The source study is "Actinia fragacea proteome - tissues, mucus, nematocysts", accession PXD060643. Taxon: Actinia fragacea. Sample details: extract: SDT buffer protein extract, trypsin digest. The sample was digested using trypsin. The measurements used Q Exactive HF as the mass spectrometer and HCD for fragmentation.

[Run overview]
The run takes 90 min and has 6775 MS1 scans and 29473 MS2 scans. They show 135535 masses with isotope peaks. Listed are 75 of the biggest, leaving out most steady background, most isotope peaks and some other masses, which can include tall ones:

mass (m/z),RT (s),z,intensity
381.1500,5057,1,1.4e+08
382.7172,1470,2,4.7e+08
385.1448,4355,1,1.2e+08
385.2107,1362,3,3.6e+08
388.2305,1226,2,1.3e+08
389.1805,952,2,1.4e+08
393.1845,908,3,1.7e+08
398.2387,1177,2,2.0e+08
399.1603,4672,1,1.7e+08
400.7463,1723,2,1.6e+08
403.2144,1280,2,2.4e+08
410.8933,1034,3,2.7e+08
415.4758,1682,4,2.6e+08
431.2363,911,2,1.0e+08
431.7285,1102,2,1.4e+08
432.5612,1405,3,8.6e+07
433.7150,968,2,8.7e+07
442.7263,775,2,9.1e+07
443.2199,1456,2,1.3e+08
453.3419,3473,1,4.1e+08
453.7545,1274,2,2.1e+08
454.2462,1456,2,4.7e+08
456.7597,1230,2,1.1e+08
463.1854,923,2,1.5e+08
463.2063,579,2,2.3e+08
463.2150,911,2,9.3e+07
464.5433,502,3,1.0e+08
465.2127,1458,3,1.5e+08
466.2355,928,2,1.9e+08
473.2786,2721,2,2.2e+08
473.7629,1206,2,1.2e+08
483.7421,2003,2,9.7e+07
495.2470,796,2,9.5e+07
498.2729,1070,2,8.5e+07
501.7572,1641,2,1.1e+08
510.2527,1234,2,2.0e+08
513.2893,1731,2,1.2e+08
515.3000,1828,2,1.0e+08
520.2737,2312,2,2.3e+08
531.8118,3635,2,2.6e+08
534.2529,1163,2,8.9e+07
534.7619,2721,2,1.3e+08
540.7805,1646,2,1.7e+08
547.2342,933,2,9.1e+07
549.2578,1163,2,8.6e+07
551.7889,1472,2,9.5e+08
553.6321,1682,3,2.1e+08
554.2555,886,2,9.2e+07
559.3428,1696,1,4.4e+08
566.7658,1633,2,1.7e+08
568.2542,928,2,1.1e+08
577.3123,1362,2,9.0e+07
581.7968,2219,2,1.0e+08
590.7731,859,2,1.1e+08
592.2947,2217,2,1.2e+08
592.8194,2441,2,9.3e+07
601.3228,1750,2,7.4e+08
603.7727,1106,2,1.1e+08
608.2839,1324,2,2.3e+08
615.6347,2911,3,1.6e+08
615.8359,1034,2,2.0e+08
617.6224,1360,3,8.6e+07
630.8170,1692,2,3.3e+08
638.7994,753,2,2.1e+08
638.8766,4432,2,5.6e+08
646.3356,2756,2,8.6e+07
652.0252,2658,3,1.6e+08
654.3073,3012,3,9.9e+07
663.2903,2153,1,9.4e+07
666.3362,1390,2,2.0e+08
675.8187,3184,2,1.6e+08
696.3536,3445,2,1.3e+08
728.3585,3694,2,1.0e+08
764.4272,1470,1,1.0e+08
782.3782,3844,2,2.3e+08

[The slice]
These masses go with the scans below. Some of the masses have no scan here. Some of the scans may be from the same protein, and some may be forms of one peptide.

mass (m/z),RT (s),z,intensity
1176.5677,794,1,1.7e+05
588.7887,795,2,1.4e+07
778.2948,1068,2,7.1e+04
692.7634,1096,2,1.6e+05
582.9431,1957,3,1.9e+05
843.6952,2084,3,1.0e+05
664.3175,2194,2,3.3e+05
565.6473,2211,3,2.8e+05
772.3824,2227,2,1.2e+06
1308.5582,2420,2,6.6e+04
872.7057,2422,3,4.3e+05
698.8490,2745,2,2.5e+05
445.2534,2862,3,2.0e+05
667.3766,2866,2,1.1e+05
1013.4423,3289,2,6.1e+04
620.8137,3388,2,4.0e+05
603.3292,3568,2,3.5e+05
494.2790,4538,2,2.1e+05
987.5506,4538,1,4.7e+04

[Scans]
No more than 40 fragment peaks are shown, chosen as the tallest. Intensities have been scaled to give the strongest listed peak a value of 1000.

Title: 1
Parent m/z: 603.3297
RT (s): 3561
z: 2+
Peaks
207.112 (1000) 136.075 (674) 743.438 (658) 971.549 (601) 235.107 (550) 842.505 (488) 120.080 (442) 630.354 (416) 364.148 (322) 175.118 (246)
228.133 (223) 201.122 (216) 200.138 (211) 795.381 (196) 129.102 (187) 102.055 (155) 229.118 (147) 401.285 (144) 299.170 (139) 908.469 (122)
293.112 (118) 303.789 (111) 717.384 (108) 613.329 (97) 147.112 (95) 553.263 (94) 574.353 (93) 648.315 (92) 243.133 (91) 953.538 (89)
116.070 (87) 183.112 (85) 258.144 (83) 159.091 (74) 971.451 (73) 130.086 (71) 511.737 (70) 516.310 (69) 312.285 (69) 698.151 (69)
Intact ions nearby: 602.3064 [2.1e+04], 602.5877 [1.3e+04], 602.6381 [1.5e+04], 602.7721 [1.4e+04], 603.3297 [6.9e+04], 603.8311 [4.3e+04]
Candidates:
1. AYEVLNDILR (0.99)
Source protein: RNA-binding protein RO60 (LOC116296927, A0A6P8HZQ9, Actinia tenebrosa)
Assignments:
| m/z | ion |
|---|---|
| 175.118 | y1 |
| 401.285 | y3 |
| 516.310 | y4 |
| 630.354 | y5 |
| 743.438 | y6 |
| 842.505 | y7 |
| 971.549 | y8 |
| 235.107 | b2 |
| 364.148 | b3 |
| 613.329 | y5-NH3 |
| 953.538 | y8-H2O |
| 207.112 | a2 |
| 200.138 | internal-LN-CO |
| 201.122 | internal-EV-CO |
| 228.133 | internal-LN |
| 229.118 | internal-EV |
| 293.112 | internal-YE |
| 102.055 | immonium E |
| 136.075 | immonium Y |

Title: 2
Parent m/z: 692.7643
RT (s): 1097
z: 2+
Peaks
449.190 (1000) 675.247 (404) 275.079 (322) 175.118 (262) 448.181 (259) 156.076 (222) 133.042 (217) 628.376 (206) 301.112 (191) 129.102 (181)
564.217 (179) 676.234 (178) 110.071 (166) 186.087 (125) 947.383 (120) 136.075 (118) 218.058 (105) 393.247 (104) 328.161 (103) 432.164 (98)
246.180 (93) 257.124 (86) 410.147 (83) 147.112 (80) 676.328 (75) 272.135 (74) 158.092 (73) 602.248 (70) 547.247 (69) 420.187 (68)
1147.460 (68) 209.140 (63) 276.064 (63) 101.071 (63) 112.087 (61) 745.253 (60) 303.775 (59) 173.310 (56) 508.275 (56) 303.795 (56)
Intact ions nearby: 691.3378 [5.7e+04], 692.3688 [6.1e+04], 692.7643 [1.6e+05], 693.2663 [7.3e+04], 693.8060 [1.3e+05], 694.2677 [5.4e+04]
Candidates:
1. C(cam)GGYC(cam)DSSAVATH (0.99)
Source protein: GPI-anchored protein pfl2 (LOC116288024, A0A6P8H562, Actinia tenebrosa)
Assignments:
| m/z | ion |
|---|---|
| 156.076 | y1 |
| 257.124 | y2 |
| 328.161 | y3 |
| 947.383 | y9 |
| 218.058 | b2 |
| 275.079 | b3 |
| 133.042 | a1 |
| 110.071 | immonium H |
| 136.075 | immonium Y |

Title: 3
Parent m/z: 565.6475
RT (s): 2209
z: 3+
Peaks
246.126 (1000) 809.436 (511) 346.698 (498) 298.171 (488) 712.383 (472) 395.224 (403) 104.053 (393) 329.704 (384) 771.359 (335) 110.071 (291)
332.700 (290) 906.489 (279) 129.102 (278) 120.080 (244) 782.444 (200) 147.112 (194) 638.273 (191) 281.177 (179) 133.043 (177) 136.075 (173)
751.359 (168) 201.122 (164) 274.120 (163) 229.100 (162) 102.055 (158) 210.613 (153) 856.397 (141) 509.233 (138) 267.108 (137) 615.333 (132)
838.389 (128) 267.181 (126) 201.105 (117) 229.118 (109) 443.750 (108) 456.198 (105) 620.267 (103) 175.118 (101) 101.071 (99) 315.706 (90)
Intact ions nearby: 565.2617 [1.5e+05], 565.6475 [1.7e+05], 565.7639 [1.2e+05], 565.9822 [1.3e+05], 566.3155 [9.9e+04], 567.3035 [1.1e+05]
Candidates:
1. MPIRPPPPPPPEEIK (0.99)
Source protein: Son of sevenless homolog 1-like isoform X1 (LOC116302710, A0A6P8IN11, Actinia tenebrosa)
Assignments:
| m/z | ion |
|---|---|
| 147.112 | y1 |
| 615.333 | y5 |
| 712.383 | y6 |
| 809.436 | y7 |
| 906.489 | y8 |
| 782.444 | y14++ |
| 229.100 | b2 |
| 298.171 | b5++ |
| 346.698 | b6++ |
| 395.224 | b7++ |
| 443.750 | b8++ |
| 129.102 | y1-H2O |
| 201.105 | a2 |
| 102.055 | immonium E |
| 104.053 | immonium M |

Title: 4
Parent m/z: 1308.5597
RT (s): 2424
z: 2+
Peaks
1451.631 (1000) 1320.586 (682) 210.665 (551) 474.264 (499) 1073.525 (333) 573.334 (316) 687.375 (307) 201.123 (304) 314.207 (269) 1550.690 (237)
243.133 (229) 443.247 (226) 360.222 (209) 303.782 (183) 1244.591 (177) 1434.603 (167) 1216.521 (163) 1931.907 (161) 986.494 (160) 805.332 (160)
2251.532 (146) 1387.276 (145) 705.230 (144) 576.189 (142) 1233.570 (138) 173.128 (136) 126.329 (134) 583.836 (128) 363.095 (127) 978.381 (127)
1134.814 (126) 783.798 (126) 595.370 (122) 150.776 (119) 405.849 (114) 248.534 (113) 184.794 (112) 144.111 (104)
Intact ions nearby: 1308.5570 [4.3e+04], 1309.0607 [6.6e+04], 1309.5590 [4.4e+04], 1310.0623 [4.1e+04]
Candidates:
1. SIIESC(cam)DC(cam)TVMSC(cam)SGNQNVNNVK (0.99)
Source protein: GPI-anchored protein pfl2 (LOC116288024, A0A6P8H562, Actinia tenebrosa)
Assignments:
| m/z | ion |
|---|---|
| 360.222 | y3 |
| 474.264 | y4 |
| 573.334 | y5 |
| 687.375 | y6 |
| 986.494 | y9 |
| 1073.525 | y10 |
| 1233.570 | y11 |
| 1320.586 | y12 |
| 1451.631 | y13 |
| 1550.690 | y14 |
| 201.123 | b2 |
| 314.207 | b3 |
| 443.247 | b4 |
| 805.332 | b7 |
| 1216.521 | y11-NH3 |
| 1434.603 | y13-NH3 |
| 173.128 | a2 |
| 243.133 | internal-IE |
| 363.095 | internal-SC(cam)D |

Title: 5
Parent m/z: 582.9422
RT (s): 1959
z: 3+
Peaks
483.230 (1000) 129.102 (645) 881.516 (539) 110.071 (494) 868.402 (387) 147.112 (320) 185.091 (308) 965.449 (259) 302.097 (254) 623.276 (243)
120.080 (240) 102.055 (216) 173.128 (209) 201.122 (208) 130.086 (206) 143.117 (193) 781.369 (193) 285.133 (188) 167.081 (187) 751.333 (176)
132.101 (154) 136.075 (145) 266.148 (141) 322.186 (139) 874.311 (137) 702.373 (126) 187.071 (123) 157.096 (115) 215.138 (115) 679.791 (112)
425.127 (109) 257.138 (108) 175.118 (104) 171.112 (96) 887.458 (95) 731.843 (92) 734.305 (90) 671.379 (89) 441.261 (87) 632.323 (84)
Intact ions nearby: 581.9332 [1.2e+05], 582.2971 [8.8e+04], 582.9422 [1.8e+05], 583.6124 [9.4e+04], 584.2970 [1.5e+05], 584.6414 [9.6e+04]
Candidates:
1. HFTDEEDLKQDLEK (0.90)
Source protein: 28 kDa heat- and acid-stable phosphoprotein-like (LOC116298913, A0A6P8I5Y7, Actinia tenebrosa)
Assignments:
| m/z | ion |
|---|---|
| 147.112 | y1 |
| 632.323 | y5 |
| 731.843 | y12++ |
| 285.133 | b2 |
| 874.311 | b7 |
| 679.791 | b11++ |
| 129.102 | y1-H2O |
| 130.086 | y1-NH3 |
| 257.138 | a2 |
| 102.055 | immonium E |
| 110.071 | immonium H |
| 120.080 | immonium F |

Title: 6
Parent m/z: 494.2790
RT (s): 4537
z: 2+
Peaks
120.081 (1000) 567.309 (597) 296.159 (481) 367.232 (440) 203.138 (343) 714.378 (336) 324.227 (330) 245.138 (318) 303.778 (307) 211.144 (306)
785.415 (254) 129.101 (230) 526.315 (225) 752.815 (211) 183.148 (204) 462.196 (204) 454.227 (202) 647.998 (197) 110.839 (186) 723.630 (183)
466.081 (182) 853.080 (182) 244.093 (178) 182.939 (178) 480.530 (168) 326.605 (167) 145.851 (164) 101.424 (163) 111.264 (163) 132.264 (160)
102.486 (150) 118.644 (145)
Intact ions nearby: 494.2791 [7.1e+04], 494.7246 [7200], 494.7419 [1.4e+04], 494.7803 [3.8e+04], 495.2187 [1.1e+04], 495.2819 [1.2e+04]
Candidates:
1. QDPIIFALA (0.95)
Source protein: RNA-binding protein RO60 (LOC116296927, A0A6P8HZQ9, Actinia tenebrosa)
Assignments:
| m/z | ion |
|---|---|
| 203.138 | y2 |
| 244.093 | b2 |
| 454.227 | b4 |
| 567.309 | b5 |
| 714.378 | b6 |
| 785.415 | b7 |
| 324.227 | internal-PII |
| 120.081 | immonium F |

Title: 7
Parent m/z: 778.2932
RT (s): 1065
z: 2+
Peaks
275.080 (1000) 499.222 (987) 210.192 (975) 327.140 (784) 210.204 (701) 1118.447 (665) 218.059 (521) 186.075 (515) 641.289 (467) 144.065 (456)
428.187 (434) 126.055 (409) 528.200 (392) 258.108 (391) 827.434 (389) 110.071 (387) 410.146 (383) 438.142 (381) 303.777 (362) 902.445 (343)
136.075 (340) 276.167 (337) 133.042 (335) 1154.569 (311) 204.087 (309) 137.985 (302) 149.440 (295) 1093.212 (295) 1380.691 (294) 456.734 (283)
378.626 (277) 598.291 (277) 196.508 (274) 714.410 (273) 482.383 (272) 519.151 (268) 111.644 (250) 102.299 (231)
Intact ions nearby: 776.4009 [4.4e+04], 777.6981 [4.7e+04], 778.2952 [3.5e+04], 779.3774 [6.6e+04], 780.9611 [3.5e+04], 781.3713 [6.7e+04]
Compared with scan 2, this peptide measures about 171.06 Da heavier. Shared peaks include that scan's b2 and b3. Moved by the same mass: scan 2's y1 to 327.140 (y3 here), y2 to 428.187 (y4 here), y3 to 499.222 (y5 here), y9 to 1118.447 (y11 here).
Candidates:
1. C(cam)GGYC(cam)DSSAVATHGN (0.99)
Source protein: GPI-anchored protein pfl2 (LOC116288024, A0A6P8H562, Actinia tenebrosa)
Assignments:
| m/z | ion |
|---|---|
| 327.140 | y3 |
| 428.187 | y4 |
| 499.222 | y5 |
| 598.291 | y6 |
| 1118.447 | y11 |
| 218.059 | b2 |
| 275.080 | b3 |
| 438.142 | b4 |
| 133.042 | a1 |
| 410.146 | a4 |
| 110.071 | immonium H |
| 136.075 | immonium Y |

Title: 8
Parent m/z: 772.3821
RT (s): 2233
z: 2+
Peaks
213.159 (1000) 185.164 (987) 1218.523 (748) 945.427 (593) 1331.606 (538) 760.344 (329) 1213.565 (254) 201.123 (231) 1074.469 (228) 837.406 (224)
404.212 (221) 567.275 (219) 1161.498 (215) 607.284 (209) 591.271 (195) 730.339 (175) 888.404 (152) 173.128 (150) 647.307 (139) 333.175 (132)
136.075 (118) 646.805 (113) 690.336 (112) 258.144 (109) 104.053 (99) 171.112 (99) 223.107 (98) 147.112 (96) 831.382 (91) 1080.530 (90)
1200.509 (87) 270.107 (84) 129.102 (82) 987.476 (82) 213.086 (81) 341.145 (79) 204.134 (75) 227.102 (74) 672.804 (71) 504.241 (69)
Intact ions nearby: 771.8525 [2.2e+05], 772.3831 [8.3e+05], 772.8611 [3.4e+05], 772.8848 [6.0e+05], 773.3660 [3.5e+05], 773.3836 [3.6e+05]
Candidates:
1. IVLGSEGGTYYAGEK (0.99)
Source protein: RNA-binding protein RO60 (LOC116296927, A0A6P8HZQ9, Actinia tenebrosa)
Assignments:
| m/z | ion |
|---|---|
| 147.112 | y1 |
| 333.175 | y3 |
| 404.212 | y4 |
| 567.275 | y5 |
| 730.339 | y6 |
| 831.382 | y7 |
| 888.404 | y8 |
| 945.427 | y9 |
| 1074.469 | y10 |
| 1161.498 | y11 |
| 1218.523 | y12 |
| 1331.606 | y13 |
| 213.159 | b2 |
| 129.102 | y1-H2O |
| 258.144 | y2-H2O |
| 1200.509 | y12-H2O |
| 185.164 | a2 |
| 171.112 | internal-LG |
| 136.075 | immonium Y |

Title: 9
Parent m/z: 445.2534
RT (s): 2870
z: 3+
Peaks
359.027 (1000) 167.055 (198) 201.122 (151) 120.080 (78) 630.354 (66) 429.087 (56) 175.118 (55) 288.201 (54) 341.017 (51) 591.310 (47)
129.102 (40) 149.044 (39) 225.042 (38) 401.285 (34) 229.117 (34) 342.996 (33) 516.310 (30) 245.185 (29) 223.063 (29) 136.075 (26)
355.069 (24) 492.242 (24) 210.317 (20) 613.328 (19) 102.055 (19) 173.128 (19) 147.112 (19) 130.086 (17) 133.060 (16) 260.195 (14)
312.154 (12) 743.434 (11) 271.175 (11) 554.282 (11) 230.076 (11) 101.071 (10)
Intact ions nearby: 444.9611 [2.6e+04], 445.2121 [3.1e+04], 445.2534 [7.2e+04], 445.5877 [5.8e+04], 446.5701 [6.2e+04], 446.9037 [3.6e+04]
Compared with scan 1, this peptide measures about 128.09 Da heavier. The peaks in common include scan 1's y1, y3, y4, y5 and y6. Shifted by that mass: that scan's b3 to 492.242 (b4 here).
Candidates:
1. KAYEVLNDILR (0.99)
Source protein: RNA-binding protein RO60 (LOC116296927, A0A6P8HZQ9, Actinia tenebrosa)
Assignments:
| m/z | ion |
|---|---|
| 175.118 | y1 |
| 288.201 | y2 |
| 401.285 | y3 |
| 516.310 | y4 |
| 630.354 | y5 |
| 743.434 | y6 |
| 492.242 | b4 |
| 591.310 | b5 |
| 271.175 | y2-NH3 |
| 613.328 | y5-NH3 |
| 102.055 | immonium E |
| 136.075 | immonium Y |

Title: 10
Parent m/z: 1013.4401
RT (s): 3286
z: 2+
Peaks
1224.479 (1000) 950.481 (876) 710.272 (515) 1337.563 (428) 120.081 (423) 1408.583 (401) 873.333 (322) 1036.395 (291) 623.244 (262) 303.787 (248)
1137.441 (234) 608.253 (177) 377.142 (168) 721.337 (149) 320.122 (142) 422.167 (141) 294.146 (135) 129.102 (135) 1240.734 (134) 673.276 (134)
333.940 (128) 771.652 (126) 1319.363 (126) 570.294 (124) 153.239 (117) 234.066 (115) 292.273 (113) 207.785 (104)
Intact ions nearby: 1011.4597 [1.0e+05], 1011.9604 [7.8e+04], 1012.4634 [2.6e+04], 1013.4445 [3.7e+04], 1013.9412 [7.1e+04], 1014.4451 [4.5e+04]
Candidates:
1. LGFGDQALSTYYSSNC(cam)DK (0.99)
Source protein: Dipeptidyl peptidase 3 (LOC116306260, A0A6P8IXL7, Actinia tenebrosa)
Assignments:
| m/z | ion |
|---|---|
| 422.167 | y3 |
| 623.244 | y5 |
| 710.272 | y6 |
| 873.333 | y7 |
| 1036.395 | y8 |
| 1137.441 | y9 |
| 1224.479 | y10 |
| 1337.563 | y11 |
| 1408.583 | y12 |
| 129.102 | y1-H2O |
| 320.122 | internal-FGD |
| 377.142 | internal-GFGD |
| 120.081 | immonium F |

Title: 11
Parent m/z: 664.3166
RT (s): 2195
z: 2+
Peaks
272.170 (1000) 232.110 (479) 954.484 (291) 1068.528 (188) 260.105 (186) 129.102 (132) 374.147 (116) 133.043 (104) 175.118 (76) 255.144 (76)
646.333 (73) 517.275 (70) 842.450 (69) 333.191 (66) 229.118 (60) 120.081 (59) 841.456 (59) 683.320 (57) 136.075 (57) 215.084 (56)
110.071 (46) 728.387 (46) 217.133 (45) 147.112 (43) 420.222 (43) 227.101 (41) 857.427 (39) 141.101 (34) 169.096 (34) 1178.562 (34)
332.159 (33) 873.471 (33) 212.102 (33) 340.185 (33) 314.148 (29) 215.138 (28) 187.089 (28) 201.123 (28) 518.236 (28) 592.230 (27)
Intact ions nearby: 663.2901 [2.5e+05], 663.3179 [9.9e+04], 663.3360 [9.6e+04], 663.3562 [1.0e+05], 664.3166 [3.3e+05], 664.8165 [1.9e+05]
Candidates:
1. C(cam)VNPELLDDPR (0.99)
Source protein: alanine transaminase (LOC116300404, A0A6P8ICA3, Actinia tenebrosa)
Assignments:
| m/z | ion |
|---|---|
| 175.118 | y1 |
| 272.170 | y2 |
| 728.387 | y6 |
| 857.427 | y7 |
| 954.484 | y8 |
| 1068.528 | y9 |
| 260.105 | b2 |
| 374.147 | b3 |
| 255.144 | y2-NH3 |
| 133.043 | a1 |
| 232.110 | a2 |
| 201.123 | internal-LD-CO |
| 212.102 | internal-NP |
| 227.101 | internal-PE |
| 229.118 | internal-LD |
| 340.185 | internal-PEL |
| 683.320 | internal-PELLDD |

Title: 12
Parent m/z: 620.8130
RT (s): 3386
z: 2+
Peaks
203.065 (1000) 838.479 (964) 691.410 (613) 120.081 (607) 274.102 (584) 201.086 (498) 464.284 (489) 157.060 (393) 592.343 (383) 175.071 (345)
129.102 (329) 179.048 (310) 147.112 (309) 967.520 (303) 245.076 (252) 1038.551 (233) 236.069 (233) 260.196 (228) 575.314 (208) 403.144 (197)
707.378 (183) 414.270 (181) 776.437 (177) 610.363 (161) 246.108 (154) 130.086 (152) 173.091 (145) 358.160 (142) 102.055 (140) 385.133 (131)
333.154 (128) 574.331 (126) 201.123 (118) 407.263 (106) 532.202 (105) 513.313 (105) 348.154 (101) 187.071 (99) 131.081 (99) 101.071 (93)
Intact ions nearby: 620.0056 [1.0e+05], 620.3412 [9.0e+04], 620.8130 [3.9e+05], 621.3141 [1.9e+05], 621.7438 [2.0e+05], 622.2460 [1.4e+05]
Candidates:
1. SDAEFVQGFLK (0.99)
Source protein: Dipeptidyl peptidase 3 (LOC116306260, A0A6P8IXL7, Actinia tenebrosa)
Assignments:
| m/z | ion |
|---|---|
| 147.112 | y1 |
| 260.196 | y2 |
| 407.263 | y3 |
| 464.284 | y4 |
| 592.343 | y5 |
| 691.410 | y6 |
| 838.479 | y7 |
| 967.520 | y8 |
| 1038.551 | y9 |
| 203.065 | b2 |
| 274.102 | b3 |
| 403.144 | b4 |
| 129.102 | y1-H2O |
| 130.086 | y1-NH3 |
| 575.314 | y5-NH3 |
| 385.133 | b4-H2O |
| 532.202 | b5-H2O |
| 175.071 | a2 |
| 246.108 | a3 |
| 173.091 | internal-AE-CO |
| 187.071 | internal-DA |
| 201.086 | internal-AE |
| 333.154 | internal-QGF |
| 348.154 | internal-AEF |
| 101.071 | immonium Q |
| 102.055 | immonium E |
| 120.081 | immonium F |

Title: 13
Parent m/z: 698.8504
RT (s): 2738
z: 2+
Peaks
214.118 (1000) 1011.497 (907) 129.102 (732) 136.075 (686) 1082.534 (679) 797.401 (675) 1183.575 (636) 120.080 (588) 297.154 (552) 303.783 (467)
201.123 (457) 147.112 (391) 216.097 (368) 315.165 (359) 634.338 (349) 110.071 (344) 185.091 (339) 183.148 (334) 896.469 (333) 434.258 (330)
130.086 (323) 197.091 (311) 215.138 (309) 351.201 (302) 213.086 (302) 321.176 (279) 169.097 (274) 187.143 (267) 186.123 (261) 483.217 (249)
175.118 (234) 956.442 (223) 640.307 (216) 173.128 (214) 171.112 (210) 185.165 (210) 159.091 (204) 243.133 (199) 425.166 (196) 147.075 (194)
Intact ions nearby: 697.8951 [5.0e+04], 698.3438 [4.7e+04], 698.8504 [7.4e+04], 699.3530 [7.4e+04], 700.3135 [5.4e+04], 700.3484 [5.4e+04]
Candidates:
1. VNTADVYAELSSK (0.99)
Source protein: Thimet oligopeptidase-like (LOC116297513, A0A6P8HZ08, Actinia tenebrosa)
Assignments:
| m/z | ion |
|---|---|
| 147.112 | y1 |
| 321.176 | y3 |
| 434.258 | y4 |
| 634.338 | y6 |
| 797.401 | y7 |
| 896.469 | y8 |
| 1011.497 | y9 |
| 1082.534 | y10 |
| 1183.575 | y11 |
| 214.118 | b2 |
| 315.165 | b3 |
| 129.102 | y1-H2O |
| 130.086 | y1-NH3 |
| 640.307 | y12-H2O++ |
| 197.091 | b2-NH3 |
| 297.154 | b3-H2O |
| 483.217 | b5-H2O |
| 186.123 | a2 |
| 173.128 | internal-LS-CO |
| 201.123 | internal-LS |
| 215.138 | internal-EL-CO |
| 216.097 | internal-NT |
| 243.133 | internal-EL |
| 136.075 | immonium Y |

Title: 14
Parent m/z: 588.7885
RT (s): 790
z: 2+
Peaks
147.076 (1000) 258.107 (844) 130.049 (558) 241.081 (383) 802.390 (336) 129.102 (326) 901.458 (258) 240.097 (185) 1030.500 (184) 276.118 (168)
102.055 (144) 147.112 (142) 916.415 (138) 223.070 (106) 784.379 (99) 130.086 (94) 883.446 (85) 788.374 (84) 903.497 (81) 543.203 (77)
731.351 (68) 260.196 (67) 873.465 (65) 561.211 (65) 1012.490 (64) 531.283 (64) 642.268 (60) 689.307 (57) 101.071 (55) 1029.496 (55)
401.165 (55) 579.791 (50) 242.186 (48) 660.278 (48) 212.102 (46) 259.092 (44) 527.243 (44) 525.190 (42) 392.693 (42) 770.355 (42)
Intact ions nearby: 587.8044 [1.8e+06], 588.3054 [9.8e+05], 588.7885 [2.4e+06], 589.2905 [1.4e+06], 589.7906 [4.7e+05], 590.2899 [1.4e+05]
Candidates:
1. IKDETGSAVEQ (0.99)
Source protein: GPI-anchored protein pfl2 (LOC116288024, A0A6P8H562, Actinia tenebrosa)
Assignments:
| m/z | ion |
|---|---|
| 147.076 | y1 |
| 276.118 | y2 |
| 242.186 | b2 |
| 731.351 | b7 |
| 802.390 | b8 |
| 901.458 | b9 |
| 1030.500 | b10 |
| 130.049 | y1-NH3 |
| 258.107 | y2-H2O |
| 259.092 | y2-NH3 |
| 784.379 | b8-H2O |
| 392.693 | b8-H2O++ |
| 883.446 | b9-H2O |
| 1012.490 | b10-H2O |
| 873.465 | a9 |
| 101.071 | immonium Q |
| 102.055 | immonium E |

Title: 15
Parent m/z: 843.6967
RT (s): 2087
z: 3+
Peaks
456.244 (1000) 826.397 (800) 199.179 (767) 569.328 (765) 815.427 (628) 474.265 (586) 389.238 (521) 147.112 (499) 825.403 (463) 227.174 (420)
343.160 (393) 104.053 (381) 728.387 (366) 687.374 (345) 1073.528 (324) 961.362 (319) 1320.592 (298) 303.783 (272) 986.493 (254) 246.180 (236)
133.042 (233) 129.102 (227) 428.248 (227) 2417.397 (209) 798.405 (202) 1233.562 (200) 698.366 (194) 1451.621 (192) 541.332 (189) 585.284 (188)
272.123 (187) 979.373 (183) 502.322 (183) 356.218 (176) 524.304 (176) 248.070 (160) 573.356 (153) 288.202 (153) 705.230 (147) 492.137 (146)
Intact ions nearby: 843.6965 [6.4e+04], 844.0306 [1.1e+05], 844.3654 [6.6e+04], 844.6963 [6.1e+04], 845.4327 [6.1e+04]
Compared with scan 4, this peptide measures about 87.04 Da lighter. Shared peaks include scan 4's y4, y6, y9, y10, y11, y12 and y13. Shifted by that mass: scan 4's b3 to 227.174 (b2 here), b4 to 356.218 (b3 here).
Candidates:
1. IIESC(cam)DC(cam)TVMSC(cam)SGNQNVNNVK (0.99)
Source protein: GPI-anchored protein pfl2 (LOC116288024, A0A6P8H562, Actinia tenebrosa)
Assignments:
| m/z | ion |
|---|---|
| 147.112 | y1 |
| 246.180 | y2 |
| 474.265 | y4 |
| 687.374 | y6 |
| 815.427 | y7 |
| 986.493 | y9 |
| 1073.528 | y10 |
| 1233.562 | y11 |
| 1320.592 | y12 |
| 1451.621 | y13 |
| 227.174 | b2 |
| 356.218 | b3 |
| 979.373 | b8 |
| 129.102 | y1-H2O |
| 798.405 | y7-NH3 |
| 961.362 | b8-H2O |
| 199.179 | a2 |
| 248.070 | internal-SC(cam) |
| 492.137 | internal-ESC(cam)D |
| 104.053 | immonium M |
| 133.042 | immonium C(cam) |

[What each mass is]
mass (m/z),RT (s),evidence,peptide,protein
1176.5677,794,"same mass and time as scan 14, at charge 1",IKDETGSAVEQ,GPI-anchored protein pfl2 (A0A6P8H562)
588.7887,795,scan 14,IKDETGSAVEQ,GPI-anchored protein pfl2 (A0A6P8H562)
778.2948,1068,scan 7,C(cam)GGYC(cam)DSSAVATHGN,GPI-anchored protein pfl2 (A0A6P8H562)
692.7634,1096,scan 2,C(cam)GGYC(cam)DSSAVATH,GPI-anchored protein pfl2 (A0A6P8H562)
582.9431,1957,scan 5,HFTDEEDLKQDLEK,28 kDa heat- and acid-stable phosphoprotein-like (A0A6P8I5Y7)
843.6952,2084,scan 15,IIESC(cam)DC(cam)TVMSC(cam)SGNQNVNNVK,GPI-anchored protein pfl2 (A0A6P8H562)
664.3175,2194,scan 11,C(cam)VNPELLDDPR,alanine transaminase (A0A6P8ICA3)
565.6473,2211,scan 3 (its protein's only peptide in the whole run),MPIRPPPPPPPEEIK,Son of sevenless homolog 1-like isoform X1 (A0A6P8IN11) (rests on one peptide)
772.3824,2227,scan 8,IVLGSEGGTYYAGEK,RNA-binding protein RO60 (A0A6P8HZQ9)
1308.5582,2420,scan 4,SIIESC(cam)DC(cam)TVMSC(cam)SGNQNVNNVK,GPI-anchored protein pfl2 (A0A6P8H562)
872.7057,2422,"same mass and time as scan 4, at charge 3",SIIESC(cam)DC(cam)TVMSC(cam)SGNQNVNNVK,GPI-anchored protein pfl2 (A0A6P8H562)
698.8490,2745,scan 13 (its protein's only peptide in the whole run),VNTADVYAELSSK,Thimet oligopeptidase-like (A0A6P8HZ08) (rests on one peptide)
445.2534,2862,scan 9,KAYEVLNDILR,RNA-binding protein RO60 (A0A6P8HZQ9)
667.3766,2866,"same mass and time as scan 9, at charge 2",KAYEVLNDILR,RNA-binding protein RO60 (A0A6P8HZQ9)
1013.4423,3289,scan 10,LGFGDQALSTYYSSNC(cam)DK,Dipeptidyl peptidase 3 (A0A6P8IXL7)
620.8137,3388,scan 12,SDAEFVQGFLK,Dipeptidyl peptidase 3 (A0A6P8IXL7)
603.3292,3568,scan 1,AYEVLNDILR,RNA-binding protein RO60 (A0A6P8HZQ9)
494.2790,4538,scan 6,QDPIIFALA,RNA-binding protein RO60 (A0A6P8HZQ9)
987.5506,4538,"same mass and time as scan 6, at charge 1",QDPIIFALA,RNA-binding protein RO60 (A0A6P8HZQ9)

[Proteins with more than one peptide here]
- Scans 1, 6, 8 and 9: 4 peptides of RNA-binding protein RO60 (LOC116296927, A0A6P8HZQ9, Actinia tenebrosa). These scans cover residues 54-68, 106-114 and 127-137 of its 556 residues.
- Scans 2, 4, 7, 14 and 15: 5 peptides of GPI-anchored protein pfl2 (LOC116288024, A0A6P8H562, Actinia tenebrosa). These scans cover residues 261-275 and 311-344 of its 349 residues.
- Scans 10 and 12: 2 peptides of Dipeptidyl peptidase 3 (LOC116306260, A0A6P8IXL7, Actinia tenebrosa). These scans cover residues 171-199 of its 731 residues.